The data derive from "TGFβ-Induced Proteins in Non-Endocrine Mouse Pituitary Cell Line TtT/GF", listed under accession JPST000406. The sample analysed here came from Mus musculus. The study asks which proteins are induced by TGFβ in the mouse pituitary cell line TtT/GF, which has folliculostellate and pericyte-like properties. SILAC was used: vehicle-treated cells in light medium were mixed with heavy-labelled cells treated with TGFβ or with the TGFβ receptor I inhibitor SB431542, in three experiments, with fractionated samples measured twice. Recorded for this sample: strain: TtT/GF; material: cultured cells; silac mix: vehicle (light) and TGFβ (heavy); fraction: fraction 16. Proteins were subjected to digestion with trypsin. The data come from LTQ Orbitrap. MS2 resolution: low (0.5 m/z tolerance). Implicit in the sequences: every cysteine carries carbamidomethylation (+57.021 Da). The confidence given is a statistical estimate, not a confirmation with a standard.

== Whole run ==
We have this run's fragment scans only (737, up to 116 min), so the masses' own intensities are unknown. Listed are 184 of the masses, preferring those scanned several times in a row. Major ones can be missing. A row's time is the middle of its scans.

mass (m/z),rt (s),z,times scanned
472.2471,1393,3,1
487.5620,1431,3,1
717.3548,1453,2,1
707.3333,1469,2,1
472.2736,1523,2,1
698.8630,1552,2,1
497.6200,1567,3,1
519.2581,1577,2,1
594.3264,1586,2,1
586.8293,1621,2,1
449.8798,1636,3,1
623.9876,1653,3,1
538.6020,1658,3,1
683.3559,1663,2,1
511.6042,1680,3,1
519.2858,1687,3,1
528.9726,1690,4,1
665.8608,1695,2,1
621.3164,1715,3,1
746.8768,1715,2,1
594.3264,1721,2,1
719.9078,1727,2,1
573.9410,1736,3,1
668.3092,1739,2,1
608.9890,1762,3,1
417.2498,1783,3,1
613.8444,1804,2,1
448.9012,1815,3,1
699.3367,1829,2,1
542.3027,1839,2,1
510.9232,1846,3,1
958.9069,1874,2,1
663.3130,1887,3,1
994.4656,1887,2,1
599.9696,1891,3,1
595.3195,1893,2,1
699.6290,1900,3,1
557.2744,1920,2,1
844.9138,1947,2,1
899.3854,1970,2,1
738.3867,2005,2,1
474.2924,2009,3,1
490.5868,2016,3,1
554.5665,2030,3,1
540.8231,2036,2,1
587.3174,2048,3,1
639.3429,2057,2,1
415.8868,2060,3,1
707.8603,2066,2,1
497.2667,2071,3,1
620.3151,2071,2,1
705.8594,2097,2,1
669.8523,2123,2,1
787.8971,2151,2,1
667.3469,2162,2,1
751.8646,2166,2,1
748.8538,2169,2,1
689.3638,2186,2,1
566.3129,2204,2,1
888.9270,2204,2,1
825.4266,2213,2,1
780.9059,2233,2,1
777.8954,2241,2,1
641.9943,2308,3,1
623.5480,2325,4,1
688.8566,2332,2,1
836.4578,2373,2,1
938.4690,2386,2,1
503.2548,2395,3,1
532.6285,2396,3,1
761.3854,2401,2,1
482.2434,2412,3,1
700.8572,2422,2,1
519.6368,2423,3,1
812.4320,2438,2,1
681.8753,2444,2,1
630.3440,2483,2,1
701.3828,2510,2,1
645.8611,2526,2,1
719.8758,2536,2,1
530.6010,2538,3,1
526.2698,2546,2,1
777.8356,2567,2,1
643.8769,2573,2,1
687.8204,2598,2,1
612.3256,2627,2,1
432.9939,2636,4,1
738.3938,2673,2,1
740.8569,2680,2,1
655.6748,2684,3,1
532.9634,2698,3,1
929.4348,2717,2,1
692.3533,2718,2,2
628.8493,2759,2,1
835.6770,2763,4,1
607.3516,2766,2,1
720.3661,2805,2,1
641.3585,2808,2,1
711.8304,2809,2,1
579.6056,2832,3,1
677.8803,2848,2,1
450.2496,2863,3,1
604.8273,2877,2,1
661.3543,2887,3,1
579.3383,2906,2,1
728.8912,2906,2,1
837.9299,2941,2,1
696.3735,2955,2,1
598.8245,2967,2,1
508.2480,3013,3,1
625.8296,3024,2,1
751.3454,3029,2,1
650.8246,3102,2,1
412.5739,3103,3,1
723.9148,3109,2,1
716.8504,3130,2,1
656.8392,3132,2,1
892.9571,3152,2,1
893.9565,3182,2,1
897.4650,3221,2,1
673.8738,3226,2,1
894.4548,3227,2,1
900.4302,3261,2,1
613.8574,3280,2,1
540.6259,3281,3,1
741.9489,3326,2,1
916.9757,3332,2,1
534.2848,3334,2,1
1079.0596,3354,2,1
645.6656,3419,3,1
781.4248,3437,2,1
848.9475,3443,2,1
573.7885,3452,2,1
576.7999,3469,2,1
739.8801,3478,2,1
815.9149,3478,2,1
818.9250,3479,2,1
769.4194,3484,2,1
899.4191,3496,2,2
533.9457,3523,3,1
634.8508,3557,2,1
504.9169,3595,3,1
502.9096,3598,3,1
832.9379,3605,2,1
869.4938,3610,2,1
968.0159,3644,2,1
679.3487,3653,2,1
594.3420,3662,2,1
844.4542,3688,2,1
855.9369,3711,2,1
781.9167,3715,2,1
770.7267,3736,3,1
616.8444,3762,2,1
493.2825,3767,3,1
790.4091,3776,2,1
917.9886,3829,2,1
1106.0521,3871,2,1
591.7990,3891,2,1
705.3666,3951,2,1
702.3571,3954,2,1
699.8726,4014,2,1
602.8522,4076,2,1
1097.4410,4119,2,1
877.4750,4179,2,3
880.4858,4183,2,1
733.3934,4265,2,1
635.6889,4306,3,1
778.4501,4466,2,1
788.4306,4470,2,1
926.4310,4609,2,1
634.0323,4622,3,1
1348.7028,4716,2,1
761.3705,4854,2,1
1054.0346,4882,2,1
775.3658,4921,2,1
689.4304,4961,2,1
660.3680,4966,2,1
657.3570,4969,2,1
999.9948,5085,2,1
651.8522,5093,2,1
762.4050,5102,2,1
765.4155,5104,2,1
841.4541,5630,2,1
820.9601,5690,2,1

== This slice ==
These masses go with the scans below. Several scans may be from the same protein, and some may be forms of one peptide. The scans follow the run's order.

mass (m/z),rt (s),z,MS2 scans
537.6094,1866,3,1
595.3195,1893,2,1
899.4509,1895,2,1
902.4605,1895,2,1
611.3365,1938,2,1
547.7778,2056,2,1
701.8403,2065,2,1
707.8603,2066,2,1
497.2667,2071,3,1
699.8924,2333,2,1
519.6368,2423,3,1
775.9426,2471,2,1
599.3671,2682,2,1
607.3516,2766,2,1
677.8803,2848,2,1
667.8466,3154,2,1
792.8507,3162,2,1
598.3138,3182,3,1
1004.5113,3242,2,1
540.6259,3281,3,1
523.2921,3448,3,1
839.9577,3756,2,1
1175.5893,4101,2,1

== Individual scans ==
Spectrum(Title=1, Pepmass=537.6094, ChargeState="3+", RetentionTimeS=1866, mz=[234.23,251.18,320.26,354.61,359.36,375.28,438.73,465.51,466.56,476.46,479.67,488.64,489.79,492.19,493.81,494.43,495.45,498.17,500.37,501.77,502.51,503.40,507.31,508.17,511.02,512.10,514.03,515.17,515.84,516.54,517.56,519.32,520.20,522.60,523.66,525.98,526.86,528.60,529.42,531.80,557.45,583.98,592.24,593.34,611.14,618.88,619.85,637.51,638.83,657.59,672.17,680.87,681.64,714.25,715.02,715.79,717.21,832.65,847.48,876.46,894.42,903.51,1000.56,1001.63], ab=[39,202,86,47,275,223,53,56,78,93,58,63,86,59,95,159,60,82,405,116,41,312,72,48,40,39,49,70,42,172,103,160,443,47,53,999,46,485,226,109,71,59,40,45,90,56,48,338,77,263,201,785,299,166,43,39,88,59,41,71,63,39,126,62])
Call: LHSCLPADTLQGHR[Label:13C(6)] (confidence 0.99)
Identified fragments: 251.18 = b2 | 320.26 = b3-18 | 359.36 = y6(2+) | 375.28 = y3 | 498.17 = b4 or b9(2+) | 500.37 = y13(3+) or y9(2+) | 503.40 = y4 | 531.80 = precursor-18(3+) | 557.45 = y10(2+) | 593.34 = b5-18 | 618.88 = b11(2+) | 637.51 = y11(2+) | 680.87 = y12(2+) | 876.46 = b8-18 | 894.42 = b8 | 903.51 = y8 | 1000.56 = y9 | 1001.63 = y9+i

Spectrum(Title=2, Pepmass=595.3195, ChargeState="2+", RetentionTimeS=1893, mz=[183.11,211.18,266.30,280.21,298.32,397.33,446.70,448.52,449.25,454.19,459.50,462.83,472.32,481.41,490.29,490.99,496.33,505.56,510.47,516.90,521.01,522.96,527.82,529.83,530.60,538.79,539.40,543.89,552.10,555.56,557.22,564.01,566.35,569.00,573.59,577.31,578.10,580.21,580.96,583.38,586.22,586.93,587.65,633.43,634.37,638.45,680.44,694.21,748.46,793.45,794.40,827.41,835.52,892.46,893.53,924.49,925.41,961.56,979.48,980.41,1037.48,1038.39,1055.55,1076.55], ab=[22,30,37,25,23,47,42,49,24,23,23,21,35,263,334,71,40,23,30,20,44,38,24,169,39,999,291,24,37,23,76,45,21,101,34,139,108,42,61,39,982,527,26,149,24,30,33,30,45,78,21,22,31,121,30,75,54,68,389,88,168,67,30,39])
Call: LPSGSDHVMLK[Label:13C(6)] (confidence 0.99)
Identified fragments: 183.11 = a2 | 211.18 = b2 | 266.30 = y2 | 280.21 = b3-18 | 298.32 = b3 | 397.33 = y3 | 481.41 = y9-18(2+) | 490.29 = y9(2+) | 496.33 = y4 | 529.83 = y10-18(2+) | 538.79 = y10(2+) | 557.22 = b6 | 586.22 = precursor-18(2+) | 633.43 = y5 | 634.37 = y5+i | 748.46 = y6 | 793.45 = b8 | 794.40 = b8+i | 835.52 = y7 | 892.46 = y8 | 893.53 = y8+i | 924.49 = b9 | 925.41 = b9+i | 961.56 = y9-18 | 979.48 = y9 | 980.41 = y9+i | 1037.48 = b10 | 1038.39 = b10+i | 1076.55 = y10

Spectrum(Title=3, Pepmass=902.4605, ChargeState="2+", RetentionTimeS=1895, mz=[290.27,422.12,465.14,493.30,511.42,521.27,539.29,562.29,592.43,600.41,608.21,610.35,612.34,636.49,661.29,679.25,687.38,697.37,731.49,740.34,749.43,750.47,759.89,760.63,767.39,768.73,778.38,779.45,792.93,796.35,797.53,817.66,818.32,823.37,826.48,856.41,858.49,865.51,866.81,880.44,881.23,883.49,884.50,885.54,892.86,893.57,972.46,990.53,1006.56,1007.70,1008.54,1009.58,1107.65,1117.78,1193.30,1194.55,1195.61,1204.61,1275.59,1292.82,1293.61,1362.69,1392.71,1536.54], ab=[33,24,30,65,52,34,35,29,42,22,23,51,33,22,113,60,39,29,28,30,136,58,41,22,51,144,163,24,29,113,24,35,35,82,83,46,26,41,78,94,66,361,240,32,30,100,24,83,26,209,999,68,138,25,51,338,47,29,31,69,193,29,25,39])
Call: APVGSVVSVPSHSSASSDK[Label:13C(6)] (confidence 0.99)
Identified fragments: 493.30 = b6-18 | 511.42 = b6 | 592.43 = b7-18 | 600.41 = y6 | 610.35 = b7 | 687.38 = y7 | 697.37 = b8 | 778.38 = b9-18 | 779.45 = b9-18+i | 796.35 = b9 | 797.53 = b9+i | 826.48 = b18(2+) | 990.53 = y10-18 | 1008.54 = y10 | 1009.58 = y10+i | 1107.65 = y11 | 1117.78 = b12 | 1194.55 = y12 | 1195.61 = y12+i | 1204.61 = b13 | 1275.59 = y13-18 | 1293.61 = y13 | 1362.69 = b15 | 1392.71 = y14

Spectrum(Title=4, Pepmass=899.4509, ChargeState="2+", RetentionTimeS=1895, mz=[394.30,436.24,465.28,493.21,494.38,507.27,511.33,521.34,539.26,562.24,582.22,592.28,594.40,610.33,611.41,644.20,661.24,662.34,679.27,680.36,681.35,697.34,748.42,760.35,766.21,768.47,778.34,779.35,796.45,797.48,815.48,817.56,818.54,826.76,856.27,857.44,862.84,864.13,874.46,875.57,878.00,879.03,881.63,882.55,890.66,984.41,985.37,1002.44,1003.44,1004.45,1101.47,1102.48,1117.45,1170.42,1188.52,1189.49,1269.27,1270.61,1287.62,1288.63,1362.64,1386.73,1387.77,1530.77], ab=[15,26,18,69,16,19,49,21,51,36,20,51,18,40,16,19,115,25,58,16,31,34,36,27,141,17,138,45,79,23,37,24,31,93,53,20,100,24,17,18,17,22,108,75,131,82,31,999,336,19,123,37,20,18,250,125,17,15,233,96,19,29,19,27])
Relative to scan 3, this peptide measures about 6.02 Da lighter. Shared peaks include that scan's b6, b7, b8 and b9. Shifted by that mass: scan 3's y7 to 681.35, y10 to 1002.44, y11 to 1101.47, y12 to 1188.52, y13 to 1287.62.
Call: APVGSVVSVPSHSSASSDK (confidence 0.99)
Identified fragments: 436.24 = y4 | 507.27 = y5 | 511.33 = b6 | 592.28 = b7-18 | 610.33 = b7 | 611.41 = b7+i | 679.27 = b8-18 | 680.36 = b8-18+i | 681.35 = y7 | 697.34 = b8 | 766.21 = y16(2+) | 778.34 = b9-18 | 779.35 = b9-18+i | 796.45 = b9 | 797.48 = b9+i | 815.48 = y17(2+) | 818.54 = y8 | 864.13 = y18(2+) | 890.66 = precursor-18(2+) | 984.41 = y10-18 | 1002.44 = y10 | 1003.44 = y10+i | 1101.47 = y11 | 1102.48 = y11+i | 1188.52 = y12 | 1189.49 = y12+i | 1287.62 = y13 | 1288.63 = y13+i | 1386.73 = y14 | 1387.77 = y14+i | 1530.77 = y16

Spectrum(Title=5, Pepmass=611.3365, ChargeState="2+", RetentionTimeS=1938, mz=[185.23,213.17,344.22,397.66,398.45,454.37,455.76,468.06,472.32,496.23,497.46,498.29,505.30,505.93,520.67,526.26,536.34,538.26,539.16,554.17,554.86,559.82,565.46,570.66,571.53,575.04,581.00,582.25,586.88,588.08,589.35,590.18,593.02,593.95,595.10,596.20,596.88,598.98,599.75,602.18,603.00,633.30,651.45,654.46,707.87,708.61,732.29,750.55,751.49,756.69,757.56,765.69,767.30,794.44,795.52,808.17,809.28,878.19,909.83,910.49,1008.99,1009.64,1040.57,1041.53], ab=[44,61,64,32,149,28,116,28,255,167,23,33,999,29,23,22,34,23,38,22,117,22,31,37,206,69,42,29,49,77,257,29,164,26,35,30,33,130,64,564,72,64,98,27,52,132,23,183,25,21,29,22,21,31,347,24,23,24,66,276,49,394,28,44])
Call: LVVDSHVQYR[Label:13C(6)] (confidence 0.99)
Identified fragments: 185.23 = a2 | 213.17 = b2 | 344.22 = y2 | 398.45 = y6(2+) | 454.37 = y3-18 | 455.76 = y7(2+) | 472.32 = y3 | 496.23 = b5-18 or y8-18(2+) | 505.30 = y8(2+) | 554.86 = y9(2+) | 571.53 = y4 | 602.18 = precursor-18(2+) | 651.45 = b6 | 708.61 = y5 | 750.55 = b7 | 751.49 = b7+i | 795.52 = y6 | 910.49 = y7 | 1009.64 = y8 | 1041.53 = b9

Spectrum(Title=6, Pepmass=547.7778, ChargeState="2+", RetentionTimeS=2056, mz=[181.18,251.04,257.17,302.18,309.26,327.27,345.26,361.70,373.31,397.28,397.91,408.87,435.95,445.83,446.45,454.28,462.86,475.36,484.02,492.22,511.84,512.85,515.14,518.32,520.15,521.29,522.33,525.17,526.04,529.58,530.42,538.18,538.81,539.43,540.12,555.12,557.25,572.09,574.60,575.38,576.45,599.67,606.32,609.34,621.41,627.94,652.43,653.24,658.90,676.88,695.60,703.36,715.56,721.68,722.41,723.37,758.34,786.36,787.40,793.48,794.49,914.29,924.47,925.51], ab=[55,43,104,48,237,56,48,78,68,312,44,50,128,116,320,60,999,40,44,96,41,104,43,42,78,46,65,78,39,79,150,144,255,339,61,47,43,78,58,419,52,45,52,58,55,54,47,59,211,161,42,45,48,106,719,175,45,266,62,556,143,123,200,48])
Call: GLMAFEHQR[Label:13C(6)] (confidence 0.99)
Identified fragments: 181.18 = y1 | 302.18 = b3 | 309.26 = y2 | 345.26 = a4 | 361.70 = y5(2+) | 373.31 = b4 | 397.28 = y6(2+) | 446.45 = y3 | 462.86 = y7(2+) | 538.81 = precursor-18(2+) | 557.25 = y4-18 | 575.38 = y4 | 576.45 = y4+i | 722.41 = y5 | 723.37 = y5+i | 786.36 = b7 | 787.40 = b7+i | 793.48 = y6 | 794.49 = y6+i | 924.47 = y7 | 925.51 = y7+i

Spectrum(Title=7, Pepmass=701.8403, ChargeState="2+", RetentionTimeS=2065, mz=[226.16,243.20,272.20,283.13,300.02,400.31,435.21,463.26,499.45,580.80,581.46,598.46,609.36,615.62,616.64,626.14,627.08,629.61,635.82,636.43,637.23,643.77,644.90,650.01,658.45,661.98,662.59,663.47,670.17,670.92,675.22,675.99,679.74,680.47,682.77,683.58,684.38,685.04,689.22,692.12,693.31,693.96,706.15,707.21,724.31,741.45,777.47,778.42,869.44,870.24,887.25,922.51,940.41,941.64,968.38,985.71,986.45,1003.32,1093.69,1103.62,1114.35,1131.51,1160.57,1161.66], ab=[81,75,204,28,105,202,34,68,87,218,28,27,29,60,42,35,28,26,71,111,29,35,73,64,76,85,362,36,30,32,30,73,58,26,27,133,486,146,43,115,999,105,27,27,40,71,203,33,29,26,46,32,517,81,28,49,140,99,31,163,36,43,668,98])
Call: NQGYYDYVKPR (confidence 0.99)
Identified fragments: 226.16 = b2-17 | 243.20 = b2 | 272.20 = y2 or a3 | 283.13 = b3-17 | 300.02 = b3 | 400.31 = y3 | 435.21 = a4 | 463.26 = b4 | 499.45 = y4 | 580.80 = y9(2+) | 609.36 = b5-17 | 626.14 = b5 | 644.90 = y10(2+) | 662.59 = y5 | 663.47 = y5+i | 693.31 = precursor-18(2+) | 724.31 = b6-17 | 741.45 = b6 | 777.47 = y6 | 778.42 = y6+i | 887.25 = b7-17 | 922.51 = y7-18 | 940.41 = y7 | 986.45 = b8-17 | 1003.32 = b8 | 1103.62 = y8 | 1131.51 = b9 | 1160.57 = y9 | 1161.66 = y9+i

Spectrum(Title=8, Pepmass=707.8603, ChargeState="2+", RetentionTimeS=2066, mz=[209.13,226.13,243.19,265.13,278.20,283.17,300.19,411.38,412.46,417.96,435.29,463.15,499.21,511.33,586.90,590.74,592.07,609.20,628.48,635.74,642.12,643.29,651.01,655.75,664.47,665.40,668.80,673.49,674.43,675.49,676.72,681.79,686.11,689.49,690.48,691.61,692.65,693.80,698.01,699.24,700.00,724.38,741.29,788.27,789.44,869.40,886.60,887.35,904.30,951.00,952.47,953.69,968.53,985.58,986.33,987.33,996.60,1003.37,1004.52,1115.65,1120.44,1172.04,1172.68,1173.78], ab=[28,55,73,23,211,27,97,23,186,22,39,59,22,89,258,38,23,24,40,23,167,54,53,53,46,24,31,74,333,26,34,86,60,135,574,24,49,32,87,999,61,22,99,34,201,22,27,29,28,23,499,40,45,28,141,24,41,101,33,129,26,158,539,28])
Relative to scan 7, this peptide measures about 12.04 Da heavier. The peaks in common include that scan's b2, b3, b4, b6 and b8. Moved by the same mass: that scan's y3 to 412.46, y4 to 511.33, y5 to 674.43, y6 to 789.44, y7 to 952.47.
Call: NQGYYDYVK[Label:13C(6)]PR[Label:13C(6)] (confidence 0.99)
Identified fragments: 226.13 = b2-17 | 243.19 = b2 | 278.20 = y2 | 283.17 = b3-17 | 300.19 = b3 | 412.46 = y3 | 435.29 = a4 | 463.15 = b4 | 511.33 = y4 | 586.90 = y9(2+) | 609.20 = b5-17 | 642.12 = y10-18(2+) | 651.01 = y10(2+) | 674.43 = y5 | 675.49 = y5+i | 699.24 = precursor-18(2+) | 724.38 = b6-17 | 741.29 = b6 | 789.44 = y6 | 887.35 = b7-17 | 904.30 = b7 | 952.47 = y7 | 986.33 = b8-17 | 987.33 = b8-17+i | 1003.37 = b8 | 1004.52 = b8+i | 1115.65 = y8 | 1120.44 = b9-17 | 1172.68 = y9 | 1173.78 = y9+i

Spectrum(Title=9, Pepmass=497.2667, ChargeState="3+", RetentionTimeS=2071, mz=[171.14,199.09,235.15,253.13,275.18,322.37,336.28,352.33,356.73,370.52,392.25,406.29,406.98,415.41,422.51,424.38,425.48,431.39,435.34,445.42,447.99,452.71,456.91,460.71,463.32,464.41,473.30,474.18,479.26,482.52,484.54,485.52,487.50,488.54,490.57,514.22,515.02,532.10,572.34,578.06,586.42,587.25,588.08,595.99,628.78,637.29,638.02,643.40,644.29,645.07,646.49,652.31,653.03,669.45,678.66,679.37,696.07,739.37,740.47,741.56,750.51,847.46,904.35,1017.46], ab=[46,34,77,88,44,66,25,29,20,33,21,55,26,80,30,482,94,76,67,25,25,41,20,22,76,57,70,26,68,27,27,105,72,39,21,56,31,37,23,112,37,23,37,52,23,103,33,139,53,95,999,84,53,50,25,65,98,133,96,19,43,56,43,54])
Call: VVHHLGPATDFYK[Label:13C(6)] (confidence 0.99)
Identified fragments: 171.14 = a2 | 199.09 = b2 | 322.37 = b6(2+) | 336.28 = b3 | 406.29 = b8(2+) | 424.38 = y7(2+) | 452.71 = y8(2+) | 456.91 = b9(2+) | 463.32 = y3 | 473.30 = b4 | 474.18 = b4+i | 578.06 = y10(2+) | 586.42 = b5 | 637.29 = y11-18(2+) | 643.40 = b6 | 644.29 = b6+i | 646.49 = y11(2+) | 669.45 = b12(2+) | 679.37 = y5 | 696.07 = y12(2+) | 750.51 = y6 | 847.46 = y7

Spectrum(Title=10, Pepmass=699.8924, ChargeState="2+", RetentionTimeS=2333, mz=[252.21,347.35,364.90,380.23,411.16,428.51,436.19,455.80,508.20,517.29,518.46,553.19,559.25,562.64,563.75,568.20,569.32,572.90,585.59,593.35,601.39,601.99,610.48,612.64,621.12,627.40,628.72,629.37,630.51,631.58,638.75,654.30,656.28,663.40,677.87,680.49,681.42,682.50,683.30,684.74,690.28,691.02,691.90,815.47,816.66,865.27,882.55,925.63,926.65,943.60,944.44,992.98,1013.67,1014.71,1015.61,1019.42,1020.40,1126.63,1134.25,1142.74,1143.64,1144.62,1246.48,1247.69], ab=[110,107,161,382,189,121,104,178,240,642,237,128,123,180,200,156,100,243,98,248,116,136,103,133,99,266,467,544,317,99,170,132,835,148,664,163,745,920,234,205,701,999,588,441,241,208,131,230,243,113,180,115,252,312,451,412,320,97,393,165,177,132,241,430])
Call: AALEAQNALHNIK[Label:13C(6)] (confidence 0.99)
Identified fragments: 380.23 = y3 | 517.29 = y4 | 518.46 = y4+i | 628.72 = y11(2+) | 691.02 = precursor-18(2+) | 815.47 = y7 | 816.66 = y7+i | 882.55 = b9 | 943.60 = y8 | 1014.71 = y9 | 1019.42 = b10 | 1020.40 = b10+i | 1126.63 = y10-17 | 1143.64 = y10 | 1144.62 = y10+i | 1246.48 = b12

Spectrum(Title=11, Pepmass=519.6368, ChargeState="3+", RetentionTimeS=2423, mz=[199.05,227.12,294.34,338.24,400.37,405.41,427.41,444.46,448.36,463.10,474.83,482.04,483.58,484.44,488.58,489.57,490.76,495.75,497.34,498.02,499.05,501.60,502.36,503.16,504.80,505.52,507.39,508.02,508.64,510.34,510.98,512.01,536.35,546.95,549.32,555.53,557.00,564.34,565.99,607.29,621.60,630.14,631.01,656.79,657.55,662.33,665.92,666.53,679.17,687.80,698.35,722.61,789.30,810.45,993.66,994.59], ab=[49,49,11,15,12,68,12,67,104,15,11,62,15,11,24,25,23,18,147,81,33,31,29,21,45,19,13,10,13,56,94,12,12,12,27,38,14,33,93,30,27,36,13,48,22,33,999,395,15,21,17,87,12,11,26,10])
Call: LLAEHPPHLTPGIR[Label:13C(6)] (confidence 0.99)
Identified fragments: 199.05 = a2 | 227.12 = b2 | 448.36 = y4 or b8(2+) | 497.34 = y9(2+) | 504.80 = b9(2+) | 549.32 = y5 | 555.53 = b10(2+) | 564.34 = b5 | 565.99 = y10(2+) | 662.33 = y6 | 665.92 = y12(2+) | 722.61 = y13(2+) | 993.66 = y9 | 994.59 = y9+i

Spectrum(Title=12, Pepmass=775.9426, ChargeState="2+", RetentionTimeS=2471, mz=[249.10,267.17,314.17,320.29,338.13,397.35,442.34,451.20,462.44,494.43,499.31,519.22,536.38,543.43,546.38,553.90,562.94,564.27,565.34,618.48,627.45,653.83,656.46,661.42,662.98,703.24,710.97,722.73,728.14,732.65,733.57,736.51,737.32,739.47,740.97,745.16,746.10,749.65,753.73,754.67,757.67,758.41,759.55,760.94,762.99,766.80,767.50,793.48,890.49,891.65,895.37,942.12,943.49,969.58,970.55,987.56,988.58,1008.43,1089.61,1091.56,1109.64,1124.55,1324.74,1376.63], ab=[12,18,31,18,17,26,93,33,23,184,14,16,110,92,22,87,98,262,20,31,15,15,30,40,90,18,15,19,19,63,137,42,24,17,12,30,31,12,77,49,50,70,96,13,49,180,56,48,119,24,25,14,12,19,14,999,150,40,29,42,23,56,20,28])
Against scan 11, the neutral mass is about 6.02 Da lighter. Shared peaks include scan 11's b5. Shifted by that mass, divided by the ion's charge: that scan's y5 to 543.43, y6 to 656.46, y9 to 987.56, y9(2+) to 494.43, y10(2+) to 562.94.
Call: LLAEHPPHLTPGIR (confidence 0.99)
Identified fragments: 397.35 = y7(2+) | 442.34 = y4 | 494.43 = y9(2+) | 536.38 = a5 | 543.43 = y5 | 546.38 = b5-18 | 553.90 = y10-18(2+) | 562.94 = y10(2+) | 564.27 = b5 | 565.34 = b5+i | 656.46 = y6 | 661.42 = b6 | 662.98 = y12(2+) | 758.41 = b7 | 766.80 = precursor-18(2+) | 793.48 = y7 | 890.49 = y8 | 891.65 = y8+i | 895.37 = b8 | 969.58 = y9-18 | 987.56 = y9 | 988.58 = y9+i | 1008.43 = b9 | 1091.56 = b10-18 | 1109.64 = b10 | 1124.55 = y10 | 1324.74 = y12 | 1376.63 = b13

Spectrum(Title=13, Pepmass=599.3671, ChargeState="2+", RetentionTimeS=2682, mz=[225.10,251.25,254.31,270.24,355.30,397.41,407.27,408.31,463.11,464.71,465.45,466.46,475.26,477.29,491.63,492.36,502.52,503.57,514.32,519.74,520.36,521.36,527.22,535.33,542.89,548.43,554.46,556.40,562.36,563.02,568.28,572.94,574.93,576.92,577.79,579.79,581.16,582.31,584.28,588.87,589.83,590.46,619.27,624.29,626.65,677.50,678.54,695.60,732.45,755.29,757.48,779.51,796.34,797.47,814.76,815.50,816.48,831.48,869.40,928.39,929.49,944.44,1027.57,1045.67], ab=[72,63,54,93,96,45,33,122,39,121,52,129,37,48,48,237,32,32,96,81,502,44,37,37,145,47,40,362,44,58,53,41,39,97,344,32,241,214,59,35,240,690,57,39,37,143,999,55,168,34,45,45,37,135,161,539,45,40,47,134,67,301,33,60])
Call: LGVLHPDVITK[Label:13C(6)] (confidence 0.99)
Identified fragments: 254.31 = y2 | 270.24 = b3 | 355.30 = a4 | 408.31 = y7(2+) | 464.71 = y8(2+) | 466.46 = y4 | 492.36 = a5 | 514.32 = y9(2+) or b10-18(2+) | 520.36 = b5 | 521.36 = b5+i | 542.89 = y10(2+) | 581.16 = y5 | 590.46 = precursor-18(2+) | 678.54 = y6 | 732.45 = b7 | 797.47 = y7-18 | 815.50 = y7 | 816.48 = y7+i | 831.48 = b8 | 928.39 = y8 | 929.49 = y8+i | 944.44 = b9 | 1045.67 = b10

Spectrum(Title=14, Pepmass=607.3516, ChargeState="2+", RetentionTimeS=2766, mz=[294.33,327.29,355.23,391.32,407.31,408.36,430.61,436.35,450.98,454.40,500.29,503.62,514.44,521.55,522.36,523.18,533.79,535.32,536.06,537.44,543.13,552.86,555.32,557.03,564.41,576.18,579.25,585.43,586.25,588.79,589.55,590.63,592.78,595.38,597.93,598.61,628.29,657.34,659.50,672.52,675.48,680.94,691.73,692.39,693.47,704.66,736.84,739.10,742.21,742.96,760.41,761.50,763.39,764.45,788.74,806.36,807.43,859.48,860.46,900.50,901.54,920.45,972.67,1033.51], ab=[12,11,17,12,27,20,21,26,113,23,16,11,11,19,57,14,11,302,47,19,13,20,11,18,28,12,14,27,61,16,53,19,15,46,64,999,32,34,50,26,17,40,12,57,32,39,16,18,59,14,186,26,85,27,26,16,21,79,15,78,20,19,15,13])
Call: GSPLVTHDLLR[Label:13C(6)] (confidence 0.99)
Identified fragments: 407.31 = y3 | 436.35 = b5-18 | 454.40 = b5 | 522.36 = y4 | 523.18 = y4+i | 535.32 = y9(2+) | 598.61 = precursor-18(2+) | 659.50 = y5 | 692.39 = b7 | 693.47 = b7+i | 760.41 = y6 | 761.50 = y6+i | 807.43 = b8 | 859.48 = y7 | 860.46 = y7+i

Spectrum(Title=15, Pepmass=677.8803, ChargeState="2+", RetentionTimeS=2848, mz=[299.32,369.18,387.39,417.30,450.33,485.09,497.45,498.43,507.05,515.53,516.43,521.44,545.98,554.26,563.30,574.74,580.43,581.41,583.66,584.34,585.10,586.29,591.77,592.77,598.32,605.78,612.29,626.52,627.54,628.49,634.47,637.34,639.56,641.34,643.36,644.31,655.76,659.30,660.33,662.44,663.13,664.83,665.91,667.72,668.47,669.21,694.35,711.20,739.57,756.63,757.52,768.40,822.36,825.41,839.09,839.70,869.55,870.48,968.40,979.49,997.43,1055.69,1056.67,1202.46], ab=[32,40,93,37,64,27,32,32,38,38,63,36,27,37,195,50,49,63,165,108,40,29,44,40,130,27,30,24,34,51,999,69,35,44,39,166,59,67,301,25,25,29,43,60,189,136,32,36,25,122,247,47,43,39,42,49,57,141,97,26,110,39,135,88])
Call: VAQWLIQEPHK[Label:13C(6)] (confidence 0.99)
Identified fragments: 299.32 = b3 | 369.18 = y3-18 | 387.39 = y3 | 485.09 = b4 | 516.43 = y4 | 580.43 = b5-18 | 581.41 = b5-17 | 598.32 = b5 | 644.31 = y5 | 669.21 = precursor-18(2+) | 694.35 = b6-17 | 757.52 = y6 | 822.36 = b7-17 | 870.48 = y7 | 968.40 = b8 | 1056.67 = y8 | 1202.46 = b10

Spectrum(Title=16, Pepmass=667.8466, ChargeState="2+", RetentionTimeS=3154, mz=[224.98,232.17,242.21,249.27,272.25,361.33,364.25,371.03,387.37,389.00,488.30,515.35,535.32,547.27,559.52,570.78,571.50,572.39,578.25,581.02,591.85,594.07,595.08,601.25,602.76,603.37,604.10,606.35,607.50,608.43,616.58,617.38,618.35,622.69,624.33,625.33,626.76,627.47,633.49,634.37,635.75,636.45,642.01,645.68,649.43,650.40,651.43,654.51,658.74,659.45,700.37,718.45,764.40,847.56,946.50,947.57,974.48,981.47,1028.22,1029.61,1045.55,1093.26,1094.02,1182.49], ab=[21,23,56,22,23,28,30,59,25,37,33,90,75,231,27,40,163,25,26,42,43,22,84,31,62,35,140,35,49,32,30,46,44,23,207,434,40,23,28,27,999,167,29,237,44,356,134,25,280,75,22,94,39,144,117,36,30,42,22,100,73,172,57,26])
Call: QICLSGLHSWK[Label:13C(6)] (confidence 0.40)
Identified fragments: 242.21 = b2 | 515.35 = b4 | 547.27 = y9(2+) | 595.08 = y10-18(2+) | 604.10 = y10(2+) | 658.74 = precursor-18(2+)

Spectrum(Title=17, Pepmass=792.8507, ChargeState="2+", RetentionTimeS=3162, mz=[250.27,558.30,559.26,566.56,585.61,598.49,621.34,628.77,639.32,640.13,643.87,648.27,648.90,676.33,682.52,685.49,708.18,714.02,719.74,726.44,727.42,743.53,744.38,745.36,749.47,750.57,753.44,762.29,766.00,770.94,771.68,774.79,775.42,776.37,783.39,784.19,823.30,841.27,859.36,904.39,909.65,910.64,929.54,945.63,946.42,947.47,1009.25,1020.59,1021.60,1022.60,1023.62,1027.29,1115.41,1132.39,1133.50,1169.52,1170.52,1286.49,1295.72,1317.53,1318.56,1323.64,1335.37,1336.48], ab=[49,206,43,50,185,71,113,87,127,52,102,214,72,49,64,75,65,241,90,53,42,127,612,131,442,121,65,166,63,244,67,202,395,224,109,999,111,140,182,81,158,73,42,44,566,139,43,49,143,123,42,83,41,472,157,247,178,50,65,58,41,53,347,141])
Call: GTMYWSDWGNHPK[Label:13C(6)] (confidence 0.99)
Identified fragments: 250.27 = y2 | 558.30 = y5 | 559.26 = y5+i | 621.34 = b5-18 | 639.32 = b5 or y10-18(2+) | 648.27 = y10(2+) | 708.18 = b6-18 | 714.02 = y11(2+) | 744.38 = y6 | 745.36 = y6+i | 784.19 = precursor-18(2+) | 823.30 = b7-18 | 841.27 = b7 | 859.36 = y7 | 946.42 = y8 | 947.47 = y8+i | 1009.25 = b8-18 | 1027.29 = b8 | 1115.41 = y9-17 | 1132.39 = y9 | 1133.50 = y9+i | 1317.53 = b11-18 | 1335.37 = b11 | 1336.48 = b11+i

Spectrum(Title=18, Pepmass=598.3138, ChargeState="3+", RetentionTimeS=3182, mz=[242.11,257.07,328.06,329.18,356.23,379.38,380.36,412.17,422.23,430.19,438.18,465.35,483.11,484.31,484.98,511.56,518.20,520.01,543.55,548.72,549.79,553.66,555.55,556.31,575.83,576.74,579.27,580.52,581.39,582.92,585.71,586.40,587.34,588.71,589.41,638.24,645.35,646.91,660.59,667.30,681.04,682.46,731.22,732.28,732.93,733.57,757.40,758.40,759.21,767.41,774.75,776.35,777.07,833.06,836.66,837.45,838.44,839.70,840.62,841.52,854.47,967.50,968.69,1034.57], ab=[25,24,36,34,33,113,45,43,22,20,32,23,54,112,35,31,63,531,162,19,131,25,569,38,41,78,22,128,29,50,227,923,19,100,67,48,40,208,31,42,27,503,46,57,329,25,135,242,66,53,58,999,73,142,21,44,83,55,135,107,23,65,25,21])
Call: GALSTAQEYLVTHPSGR[Label:13C(6)] (confidence 0.99)
Identified fragments: 242.11 = b3 | 412.17 = b5-18 | 422.23 = y4 | 430.19 = b5 | 549.79 = y15-18(3+) | 555.55 = y15(3+) | 582.92 = y10(2+) | 646.91 = y11(2+) | 682.46 = y12(2+) | 732.93 = y13(2+) | 758.40 = b8 | 759.21 = b8+i | 776.35 = y14(2+) | 833.06 = y15(2+) | 1034.57 = b10

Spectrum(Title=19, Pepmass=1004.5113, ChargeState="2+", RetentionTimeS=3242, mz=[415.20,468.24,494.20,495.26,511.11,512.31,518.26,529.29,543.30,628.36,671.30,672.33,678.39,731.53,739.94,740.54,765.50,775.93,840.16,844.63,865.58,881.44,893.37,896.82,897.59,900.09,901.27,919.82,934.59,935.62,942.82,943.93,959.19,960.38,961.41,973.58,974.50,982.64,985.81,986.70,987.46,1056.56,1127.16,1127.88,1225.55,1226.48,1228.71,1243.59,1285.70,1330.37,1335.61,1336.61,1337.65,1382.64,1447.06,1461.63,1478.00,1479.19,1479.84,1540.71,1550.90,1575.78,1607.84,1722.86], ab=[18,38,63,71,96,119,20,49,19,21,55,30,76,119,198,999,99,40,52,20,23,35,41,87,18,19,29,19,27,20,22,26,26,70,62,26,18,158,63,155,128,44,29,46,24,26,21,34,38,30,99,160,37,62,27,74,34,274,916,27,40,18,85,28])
Call: NTNAGAPPGTAYQSPLSLSR[Label:13C(6)] (confidence 0.99)
Identified fragments: 468.24 = y4 | 511.11 = b6-18 | 512.31 = b6-17 | 529.29 = b6 | 678.39 = y6 | 731.53 = y14-18(2+) | 740.54 = y14(2+) | 765.50 = y7 | 775.93 = y15(2+) | 840.16 = y17(2+) | 881.44 = b10 | 893.37 = y8 | 896.82 = y18(2+) | 1056.56 = y9 | 1225.55 = b13-18 | 1226.48 = b13-17 | 1228.71 = y11 | 1243.59 = b13 | 1285.70 = y12 | 1382.64 = y13 | 1479.84 = y14 | 1540.71 = b16 | 1550.90 = y15 | 1607.84 = y16 | 1722.86 = b18-18

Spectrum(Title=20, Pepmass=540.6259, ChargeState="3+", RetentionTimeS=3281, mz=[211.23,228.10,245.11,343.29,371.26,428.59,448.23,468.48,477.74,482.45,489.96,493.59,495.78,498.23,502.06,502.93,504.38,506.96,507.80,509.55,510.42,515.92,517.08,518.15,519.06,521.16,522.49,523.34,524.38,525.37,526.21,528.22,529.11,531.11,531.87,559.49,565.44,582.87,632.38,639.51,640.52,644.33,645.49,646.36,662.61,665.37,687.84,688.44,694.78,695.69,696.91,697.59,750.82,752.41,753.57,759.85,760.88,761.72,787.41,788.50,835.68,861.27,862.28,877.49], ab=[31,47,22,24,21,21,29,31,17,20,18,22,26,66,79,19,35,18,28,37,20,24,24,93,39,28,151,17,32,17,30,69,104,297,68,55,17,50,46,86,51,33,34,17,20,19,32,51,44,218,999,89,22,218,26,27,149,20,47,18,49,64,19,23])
Call: VQDLGHGCIFLVQK[Label:13C(6)] (confidence 0.99)
Identified fragments: 228.10 = b2 | 343.29 = b3 | 582.87 = y10(2+) | 639.51 = y11(2+) | 696.91 = y12(2+) | 760.88 = y13(2+)

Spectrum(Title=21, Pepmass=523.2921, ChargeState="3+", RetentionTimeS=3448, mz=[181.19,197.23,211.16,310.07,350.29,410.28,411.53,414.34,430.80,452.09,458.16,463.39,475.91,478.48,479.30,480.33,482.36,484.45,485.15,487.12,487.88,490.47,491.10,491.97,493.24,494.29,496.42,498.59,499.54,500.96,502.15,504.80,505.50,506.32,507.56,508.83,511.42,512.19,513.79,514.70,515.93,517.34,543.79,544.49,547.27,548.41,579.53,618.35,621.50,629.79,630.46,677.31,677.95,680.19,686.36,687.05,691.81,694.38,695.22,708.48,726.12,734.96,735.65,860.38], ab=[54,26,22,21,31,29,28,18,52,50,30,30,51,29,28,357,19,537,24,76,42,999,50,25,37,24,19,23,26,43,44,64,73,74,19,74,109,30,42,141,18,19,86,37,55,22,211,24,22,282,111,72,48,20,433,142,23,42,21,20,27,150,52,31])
Call: VPLTALLNQAHNDR[Label:13C(6)] (confidence 0.99)
Identified fragments: 181.19 = y1 | 197.23 = b2 | 410.28 = y3 | 430.80 = y7(2+) | 482.36 = b5 | 484.45 = y13-18(3+) | 490.47 = y13(3+) | 511.42 = b10(2+) | 543.79 = y9(2+) | 547.27 = y4 | 548.41 = y4+i | 579.53 = y10(2+) | 618.35 = y5 | 629.79 = y11(2+) | 686.36 = y12(2+) | 694.38 = b13(2+) | 708.48 = b7 | 734.96 = y13(2+) | 860.38 = y7

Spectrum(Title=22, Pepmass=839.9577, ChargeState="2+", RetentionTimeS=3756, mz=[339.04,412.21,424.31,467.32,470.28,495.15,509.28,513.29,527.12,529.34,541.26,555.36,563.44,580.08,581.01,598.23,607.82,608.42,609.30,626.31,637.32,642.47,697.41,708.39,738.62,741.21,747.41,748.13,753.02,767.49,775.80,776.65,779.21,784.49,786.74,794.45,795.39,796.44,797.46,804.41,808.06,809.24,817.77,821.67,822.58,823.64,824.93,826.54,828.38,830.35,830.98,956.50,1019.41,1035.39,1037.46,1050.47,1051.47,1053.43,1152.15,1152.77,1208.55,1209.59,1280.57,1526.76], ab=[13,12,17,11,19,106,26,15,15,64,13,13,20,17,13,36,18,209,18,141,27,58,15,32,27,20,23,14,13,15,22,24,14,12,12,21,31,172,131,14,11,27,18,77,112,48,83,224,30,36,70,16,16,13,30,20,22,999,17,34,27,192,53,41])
Call: AITIAGVPQSVTECVK[Label:13C(6)] (confidence 0.99)
Identified fragments: 509.28 = b6-18 | 598.23 = a7 | 608.42 = b7-18 | 609.30 = b7-18+i | 626.31 = b7 | 642.47 = y5 | 741.21 = y6 | 795.39 = y15-18(2+) | 828.38 = y7 | 830.98 = precursor-18(2+) | 1037.46 = b11 | 1053.43 = y9 | 1209.59 = y11 | 1280.57 = y12 | 1526.76 = b15

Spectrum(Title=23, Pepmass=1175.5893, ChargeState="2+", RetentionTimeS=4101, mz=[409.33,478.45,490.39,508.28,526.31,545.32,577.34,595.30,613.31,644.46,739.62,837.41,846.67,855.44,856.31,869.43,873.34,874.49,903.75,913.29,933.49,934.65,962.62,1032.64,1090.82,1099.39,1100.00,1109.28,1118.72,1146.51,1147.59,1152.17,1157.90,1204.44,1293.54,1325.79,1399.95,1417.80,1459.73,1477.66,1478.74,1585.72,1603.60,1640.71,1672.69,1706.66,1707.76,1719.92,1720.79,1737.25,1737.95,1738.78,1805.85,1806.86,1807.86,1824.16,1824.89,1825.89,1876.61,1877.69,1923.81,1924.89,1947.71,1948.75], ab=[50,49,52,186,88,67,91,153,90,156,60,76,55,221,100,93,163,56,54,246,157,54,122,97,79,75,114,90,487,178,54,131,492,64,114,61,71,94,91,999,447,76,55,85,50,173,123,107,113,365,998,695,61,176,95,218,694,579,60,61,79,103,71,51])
Call: GGPGSAVSPYPSFNVSSDVAALHK[Label:13C(6)] (confidence 0.99)
Identified fragments: 508.28 = b7-18 | 526.31 = b7 | 545.32 = y5 | 595.30 = b8-18 | 613.31 = b8 | 644.46 = y6 | 739.62 = y14(2+) | 855.44 = b10-18 | 856.31 = b10-18+i | 869.43 = y16(2+) | 873.34 = b10 | 874.49 = b10+i | 913.29 = y17(2+) | 933.49 = y9 | 934.65 = y9+i | 962.62 = y18(2+) | 1032.64 = y10 or y20-18(2+) | 1099.39 = b23(2+) | 1118.72 = y22(2+) | 1146.51 = y11 | 1147.59 = y11+i | 1204.44 = b13 | 1293.54 = y12 | 1417.80 = b15 | 1459.73 = y14-18 | 1477.66 = y14 | 1478.74 = y14+i | 1640.71 = y15 | 1706.66 = b18 | 1707.76 = b18+i | 1737.95 = y16 | 1738.78 = y16+i | 1805.85 = b19 | 1806.86 = y17-18 | 1824.89 = y17 | 1825.89 = y17+i | 1923.81 = y18 | 1924.89 = y18+i | 1947.71 = b21 | 1948.75 = b21+i

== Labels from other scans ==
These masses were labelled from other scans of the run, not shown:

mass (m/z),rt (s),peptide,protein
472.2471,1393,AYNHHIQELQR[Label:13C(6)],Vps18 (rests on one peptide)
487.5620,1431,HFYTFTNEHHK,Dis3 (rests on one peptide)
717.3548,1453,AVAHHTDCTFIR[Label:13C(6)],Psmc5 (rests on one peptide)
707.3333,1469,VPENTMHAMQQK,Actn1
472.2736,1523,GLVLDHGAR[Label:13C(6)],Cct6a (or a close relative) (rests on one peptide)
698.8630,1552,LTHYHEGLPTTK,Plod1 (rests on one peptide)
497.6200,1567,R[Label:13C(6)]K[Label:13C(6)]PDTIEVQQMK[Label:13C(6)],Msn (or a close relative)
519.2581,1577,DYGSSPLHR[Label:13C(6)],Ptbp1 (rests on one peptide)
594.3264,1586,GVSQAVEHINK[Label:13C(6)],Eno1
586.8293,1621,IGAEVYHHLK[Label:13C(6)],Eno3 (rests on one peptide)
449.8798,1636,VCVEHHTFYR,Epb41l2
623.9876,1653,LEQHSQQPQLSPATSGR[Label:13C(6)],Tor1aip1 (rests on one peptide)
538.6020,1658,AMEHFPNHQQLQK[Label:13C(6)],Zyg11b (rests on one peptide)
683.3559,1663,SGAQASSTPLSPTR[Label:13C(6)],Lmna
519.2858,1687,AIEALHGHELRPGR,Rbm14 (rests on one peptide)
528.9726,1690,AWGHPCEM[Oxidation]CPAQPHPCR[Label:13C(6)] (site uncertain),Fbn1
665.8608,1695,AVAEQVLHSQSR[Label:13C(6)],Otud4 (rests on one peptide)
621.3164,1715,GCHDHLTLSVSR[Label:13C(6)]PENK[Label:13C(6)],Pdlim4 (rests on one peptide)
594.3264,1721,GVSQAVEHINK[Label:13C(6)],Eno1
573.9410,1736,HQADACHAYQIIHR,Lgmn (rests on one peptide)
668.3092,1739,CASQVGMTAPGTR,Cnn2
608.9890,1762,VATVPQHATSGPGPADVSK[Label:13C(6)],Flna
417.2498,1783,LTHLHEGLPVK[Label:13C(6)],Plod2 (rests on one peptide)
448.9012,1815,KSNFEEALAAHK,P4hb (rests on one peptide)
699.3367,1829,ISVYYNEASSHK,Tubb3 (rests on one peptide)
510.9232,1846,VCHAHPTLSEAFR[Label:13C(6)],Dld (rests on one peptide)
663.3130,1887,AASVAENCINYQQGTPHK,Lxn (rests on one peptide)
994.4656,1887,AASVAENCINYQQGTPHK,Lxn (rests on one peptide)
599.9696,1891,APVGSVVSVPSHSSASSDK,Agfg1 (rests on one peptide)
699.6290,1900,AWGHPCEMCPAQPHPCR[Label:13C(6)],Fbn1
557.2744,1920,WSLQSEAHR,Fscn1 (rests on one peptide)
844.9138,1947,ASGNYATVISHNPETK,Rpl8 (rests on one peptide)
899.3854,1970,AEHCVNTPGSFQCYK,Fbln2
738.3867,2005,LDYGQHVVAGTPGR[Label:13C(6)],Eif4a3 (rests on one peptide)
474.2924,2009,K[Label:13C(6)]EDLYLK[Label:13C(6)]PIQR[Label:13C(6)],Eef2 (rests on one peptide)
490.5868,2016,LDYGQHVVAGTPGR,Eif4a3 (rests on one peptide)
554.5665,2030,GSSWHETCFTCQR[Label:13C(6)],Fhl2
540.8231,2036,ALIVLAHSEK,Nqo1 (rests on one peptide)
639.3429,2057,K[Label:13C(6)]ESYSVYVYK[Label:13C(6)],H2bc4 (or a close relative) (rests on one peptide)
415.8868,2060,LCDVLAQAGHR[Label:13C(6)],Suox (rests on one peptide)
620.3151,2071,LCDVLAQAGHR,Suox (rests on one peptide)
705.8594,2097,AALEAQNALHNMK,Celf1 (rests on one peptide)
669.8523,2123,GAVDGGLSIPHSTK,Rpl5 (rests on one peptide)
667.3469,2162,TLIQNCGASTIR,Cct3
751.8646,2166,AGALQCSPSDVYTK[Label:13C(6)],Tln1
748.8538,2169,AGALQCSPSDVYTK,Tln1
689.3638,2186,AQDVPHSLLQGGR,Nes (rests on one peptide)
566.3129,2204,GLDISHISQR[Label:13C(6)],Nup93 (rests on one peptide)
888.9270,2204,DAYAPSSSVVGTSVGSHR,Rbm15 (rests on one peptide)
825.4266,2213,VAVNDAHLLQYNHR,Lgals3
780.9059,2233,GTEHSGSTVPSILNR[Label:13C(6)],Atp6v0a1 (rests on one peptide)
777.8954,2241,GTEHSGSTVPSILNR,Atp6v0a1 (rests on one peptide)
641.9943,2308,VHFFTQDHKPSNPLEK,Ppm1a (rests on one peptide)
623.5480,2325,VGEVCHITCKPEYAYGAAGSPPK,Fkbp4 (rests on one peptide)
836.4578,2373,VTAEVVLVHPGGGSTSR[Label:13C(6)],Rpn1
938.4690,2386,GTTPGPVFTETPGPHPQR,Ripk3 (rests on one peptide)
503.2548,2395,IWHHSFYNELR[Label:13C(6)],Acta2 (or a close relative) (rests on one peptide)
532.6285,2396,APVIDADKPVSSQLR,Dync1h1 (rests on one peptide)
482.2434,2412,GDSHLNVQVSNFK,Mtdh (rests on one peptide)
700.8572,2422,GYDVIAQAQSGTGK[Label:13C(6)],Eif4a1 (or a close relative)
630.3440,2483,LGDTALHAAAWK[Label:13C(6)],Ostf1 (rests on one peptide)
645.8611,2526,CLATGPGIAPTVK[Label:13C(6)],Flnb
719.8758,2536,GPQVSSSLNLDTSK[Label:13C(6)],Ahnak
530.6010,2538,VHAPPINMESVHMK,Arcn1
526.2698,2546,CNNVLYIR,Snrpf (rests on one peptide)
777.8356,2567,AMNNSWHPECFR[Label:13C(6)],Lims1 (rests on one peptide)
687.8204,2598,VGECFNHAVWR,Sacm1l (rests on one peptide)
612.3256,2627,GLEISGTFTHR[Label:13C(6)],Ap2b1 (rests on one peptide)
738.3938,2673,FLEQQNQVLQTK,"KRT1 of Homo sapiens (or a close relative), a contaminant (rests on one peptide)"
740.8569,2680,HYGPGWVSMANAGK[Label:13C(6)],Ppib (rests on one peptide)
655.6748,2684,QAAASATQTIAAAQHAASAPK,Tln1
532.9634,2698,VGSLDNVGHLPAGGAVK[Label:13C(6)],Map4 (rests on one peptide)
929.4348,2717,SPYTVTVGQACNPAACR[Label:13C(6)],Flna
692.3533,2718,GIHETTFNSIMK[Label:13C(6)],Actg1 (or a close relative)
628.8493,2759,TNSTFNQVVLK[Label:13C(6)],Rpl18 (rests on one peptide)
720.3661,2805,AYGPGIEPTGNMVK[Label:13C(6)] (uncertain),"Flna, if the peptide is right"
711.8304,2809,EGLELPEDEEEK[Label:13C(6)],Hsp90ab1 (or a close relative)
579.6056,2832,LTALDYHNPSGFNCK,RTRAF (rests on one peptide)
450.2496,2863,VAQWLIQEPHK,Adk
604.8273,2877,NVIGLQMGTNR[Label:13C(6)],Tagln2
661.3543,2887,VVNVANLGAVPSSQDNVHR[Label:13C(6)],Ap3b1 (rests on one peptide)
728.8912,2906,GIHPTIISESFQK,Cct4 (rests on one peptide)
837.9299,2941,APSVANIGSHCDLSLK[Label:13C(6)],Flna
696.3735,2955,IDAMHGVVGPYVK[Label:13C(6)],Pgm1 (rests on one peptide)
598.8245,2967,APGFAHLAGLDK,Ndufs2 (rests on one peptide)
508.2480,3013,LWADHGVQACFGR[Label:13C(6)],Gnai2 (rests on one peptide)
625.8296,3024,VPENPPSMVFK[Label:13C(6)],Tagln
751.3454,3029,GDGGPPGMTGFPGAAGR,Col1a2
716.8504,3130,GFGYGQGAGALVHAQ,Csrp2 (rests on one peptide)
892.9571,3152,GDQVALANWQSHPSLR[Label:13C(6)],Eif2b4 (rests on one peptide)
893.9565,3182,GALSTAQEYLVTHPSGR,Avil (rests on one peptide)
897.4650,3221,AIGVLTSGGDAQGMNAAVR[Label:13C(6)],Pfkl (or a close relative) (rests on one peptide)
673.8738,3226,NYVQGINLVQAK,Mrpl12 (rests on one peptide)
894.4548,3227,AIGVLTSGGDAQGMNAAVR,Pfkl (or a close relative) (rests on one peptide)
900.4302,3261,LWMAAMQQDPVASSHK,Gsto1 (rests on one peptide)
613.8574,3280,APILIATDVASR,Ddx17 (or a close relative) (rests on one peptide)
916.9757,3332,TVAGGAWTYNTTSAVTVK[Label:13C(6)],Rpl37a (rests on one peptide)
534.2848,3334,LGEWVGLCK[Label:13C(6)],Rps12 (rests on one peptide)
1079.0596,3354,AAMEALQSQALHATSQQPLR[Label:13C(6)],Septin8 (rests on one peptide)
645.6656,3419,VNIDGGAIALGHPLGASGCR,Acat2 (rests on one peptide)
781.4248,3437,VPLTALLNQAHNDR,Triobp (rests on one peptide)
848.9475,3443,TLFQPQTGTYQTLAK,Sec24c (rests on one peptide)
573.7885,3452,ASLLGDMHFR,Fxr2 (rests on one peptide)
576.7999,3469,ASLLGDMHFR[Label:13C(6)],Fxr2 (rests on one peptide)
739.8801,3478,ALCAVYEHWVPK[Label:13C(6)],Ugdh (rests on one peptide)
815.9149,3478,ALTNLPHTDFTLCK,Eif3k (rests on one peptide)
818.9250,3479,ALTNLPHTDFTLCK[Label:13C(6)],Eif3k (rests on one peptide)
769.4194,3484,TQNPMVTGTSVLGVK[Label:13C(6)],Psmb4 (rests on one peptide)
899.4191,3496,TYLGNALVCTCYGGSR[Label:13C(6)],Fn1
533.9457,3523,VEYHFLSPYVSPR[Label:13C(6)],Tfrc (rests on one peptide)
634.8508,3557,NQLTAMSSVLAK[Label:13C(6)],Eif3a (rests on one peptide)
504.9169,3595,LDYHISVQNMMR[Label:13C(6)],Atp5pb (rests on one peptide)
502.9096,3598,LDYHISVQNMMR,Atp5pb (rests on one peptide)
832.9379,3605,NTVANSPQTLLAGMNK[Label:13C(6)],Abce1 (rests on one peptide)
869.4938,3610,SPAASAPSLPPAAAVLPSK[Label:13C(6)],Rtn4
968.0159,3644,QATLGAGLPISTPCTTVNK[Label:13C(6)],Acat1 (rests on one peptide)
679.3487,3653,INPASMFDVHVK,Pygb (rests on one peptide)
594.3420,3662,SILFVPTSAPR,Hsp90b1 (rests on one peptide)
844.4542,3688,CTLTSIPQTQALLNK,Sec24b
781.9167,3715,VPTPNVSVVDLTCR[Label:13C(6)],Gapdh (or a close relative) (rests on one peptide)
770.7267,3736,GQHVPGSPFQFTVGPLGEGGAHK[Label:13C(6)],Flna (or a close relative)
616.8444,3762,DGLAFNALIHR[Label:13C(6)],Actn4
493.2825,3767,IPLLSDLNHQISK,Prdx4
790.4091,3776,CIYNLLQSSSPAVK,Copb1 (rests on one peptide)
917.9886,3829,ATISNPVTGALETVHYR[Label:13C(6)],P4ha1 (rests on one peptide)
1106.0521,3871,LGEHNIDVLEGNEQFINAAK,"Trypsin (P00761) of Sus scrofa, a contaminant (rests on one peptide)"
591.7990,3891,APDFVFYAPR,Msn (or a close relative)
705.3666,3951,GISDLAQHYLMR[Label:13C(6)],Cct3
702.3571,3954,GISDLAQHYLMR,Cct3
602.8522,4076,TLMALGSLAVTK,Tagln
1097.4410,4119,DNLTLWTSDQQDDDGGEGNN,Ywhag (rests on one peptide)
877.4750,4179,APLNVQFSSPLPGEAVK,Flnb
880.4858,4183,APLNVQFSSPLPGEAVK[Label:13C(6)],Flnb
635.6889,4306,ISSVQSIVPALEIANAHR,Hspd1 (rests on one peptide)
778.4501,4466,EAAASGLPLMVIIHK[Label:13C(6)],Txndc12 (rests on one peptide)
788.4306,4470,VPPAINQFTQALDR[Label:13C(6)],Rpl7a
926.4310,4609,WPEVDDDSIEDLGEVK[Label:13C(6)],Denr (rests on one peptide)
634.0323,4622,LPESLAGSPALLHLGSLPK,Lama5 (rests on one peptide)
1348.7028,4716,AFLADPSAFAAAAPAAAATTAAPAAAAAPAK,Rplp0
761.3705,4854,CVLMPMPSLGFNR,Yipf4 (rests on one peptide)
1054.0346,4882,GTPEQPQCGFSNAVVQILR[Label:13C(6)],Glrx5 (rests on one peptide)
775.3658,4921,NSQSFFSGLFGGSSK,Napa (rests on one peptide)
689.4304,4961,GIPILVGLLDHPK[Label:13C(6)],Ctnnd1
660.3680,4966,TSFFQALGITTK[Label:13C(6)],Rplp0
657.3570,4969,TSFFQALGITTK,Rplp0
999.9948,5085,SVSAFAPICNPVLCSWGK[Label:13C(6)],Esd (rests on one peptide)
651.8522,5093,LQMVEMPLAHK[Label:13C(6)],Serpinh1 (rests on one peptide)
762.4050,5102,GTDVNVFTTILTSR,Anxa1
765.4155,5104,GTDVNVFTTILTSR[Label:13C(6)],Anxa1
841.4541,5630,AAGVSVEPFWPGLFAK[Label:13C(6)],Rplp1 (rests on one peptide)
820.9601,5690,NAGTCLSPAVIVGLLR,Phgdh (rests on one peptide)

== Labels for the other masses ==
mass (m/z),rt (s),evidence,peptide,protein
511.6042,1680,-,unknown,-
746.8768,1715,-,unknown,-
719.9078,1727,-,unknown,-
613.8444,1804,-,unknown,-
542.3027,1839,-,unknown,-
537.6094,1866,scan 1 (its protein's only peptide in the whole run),LHSCLPADTLQGHR[Label:13C(6)],Hip1r (or a close relative) (rests on one peptide)
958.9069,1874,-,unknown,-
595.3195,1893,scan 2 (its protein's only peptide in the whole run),LPSGSDHVMLK[Label:13C(6)],Ncam1 (rests on one peptide)
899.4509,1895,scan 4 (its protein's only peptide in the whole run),APVGSVVSVPSHSSASSDK,Agfg1 (rests on one peptide)
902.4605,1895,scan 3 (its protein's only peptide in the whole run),APVGSVVSVPSHSSASSDK[Label:13C(6)],Agfg1 (rests on one peptide)
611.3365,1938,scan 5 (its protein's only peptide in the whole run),LVVDSHVQYR[Label:13C(6)],Prpf8 (rests on one peptide)
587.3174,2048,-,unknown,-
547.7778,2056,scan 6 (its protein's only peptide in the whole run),GLMAFEHQR[Label:13C(6)],Ganab (rests on one peptide)
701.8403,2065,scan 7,NQGYYDYVKPR,Ogdh
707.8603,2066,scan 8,NQGYYDYVK[Label:13C(6)]PR[Label:13C(6)],Ogdh
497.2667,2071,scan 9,VVHHLGPATDFYK[Label:13C(6)],Sec24b
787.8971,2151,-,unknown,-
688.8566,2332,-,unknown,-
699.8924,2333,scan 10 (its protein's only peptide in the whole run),AALEAQNALHNIK[Label:13C(6)],Celf2 (rests on one peptide)
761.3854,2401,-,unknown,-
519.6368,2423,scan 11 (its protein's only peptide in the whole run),LLAEHPPHLTPGIR[Label:13C(6)],Psph (rests on one peptide)
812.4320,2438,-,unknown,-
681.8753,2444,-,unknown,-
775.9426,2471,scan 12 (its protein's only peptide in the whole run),LLAEHPPHLTPGIR,Psph (rests on one peptide)
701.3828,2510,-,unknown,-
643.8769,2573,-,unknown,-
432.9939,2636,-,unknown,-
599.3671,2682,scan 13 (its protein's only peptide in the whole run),LGVLHPDVITK[Label:13C(6)],Farsb (rests on one peptide)
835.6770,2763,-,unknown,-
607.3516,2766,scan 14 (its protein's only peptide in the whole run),GSPLVTHDLLR[Label:13C(6)],Hectd1 (rests on one peptide)
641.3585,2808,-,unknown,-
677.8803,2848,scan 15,VAQWLIQEPHK[Label:13C(6)],Adk
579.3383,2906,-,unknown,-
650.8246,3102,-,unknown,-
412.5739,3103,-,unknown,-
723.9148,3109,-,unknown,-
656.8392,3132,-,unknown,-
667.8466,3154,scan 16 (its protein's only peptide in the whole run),QICLSGLHSWK[Label:13C(6)] (only a guess),"Cpt1a, if the peptide is right (rests on one peptide)"
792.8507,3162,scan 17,GTMYWSDWGNHPK[Label:13C(6)],Lrp1
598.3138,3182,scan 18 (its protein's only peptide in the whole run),GALSTAQEYLVTHPSGR[Label:13C(6)],Avil (rests on one peptide)
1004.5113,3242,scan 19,NTNAGAPPGTAYQSPLSLSR[Label:13C(6)],Ogdh
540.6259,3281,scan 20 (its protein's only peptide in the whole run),VQDLGHGCIFLVQK[Label:13C(6)],Tln2 (rests on one peptide)
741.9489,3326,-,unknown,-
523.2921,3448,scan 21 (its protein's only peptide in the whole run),VPLTALLNQAHNDR[Label:13C(6)],Triobp (rests on one peptide)
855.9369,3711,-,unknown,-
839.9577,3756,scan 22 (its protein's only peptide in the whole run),AITIAGVPQSVTECVK[Label:13C(6)],Pcbp1 (rests on one peptide)
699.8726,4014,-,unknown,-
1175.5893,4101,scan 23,GGPGSAVSPYPSFNVSSDVAALHK[Label:13C(6)],Anxa1
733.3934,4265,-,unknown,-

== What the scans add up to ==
- Scans 7, 8 and 19: 2 peptides of 2-oxoglutarate dehydrogenase complex component E1 (Ogdh, Q60597). These scans cover residues 82-101 and 962-972 of its 1023 residues.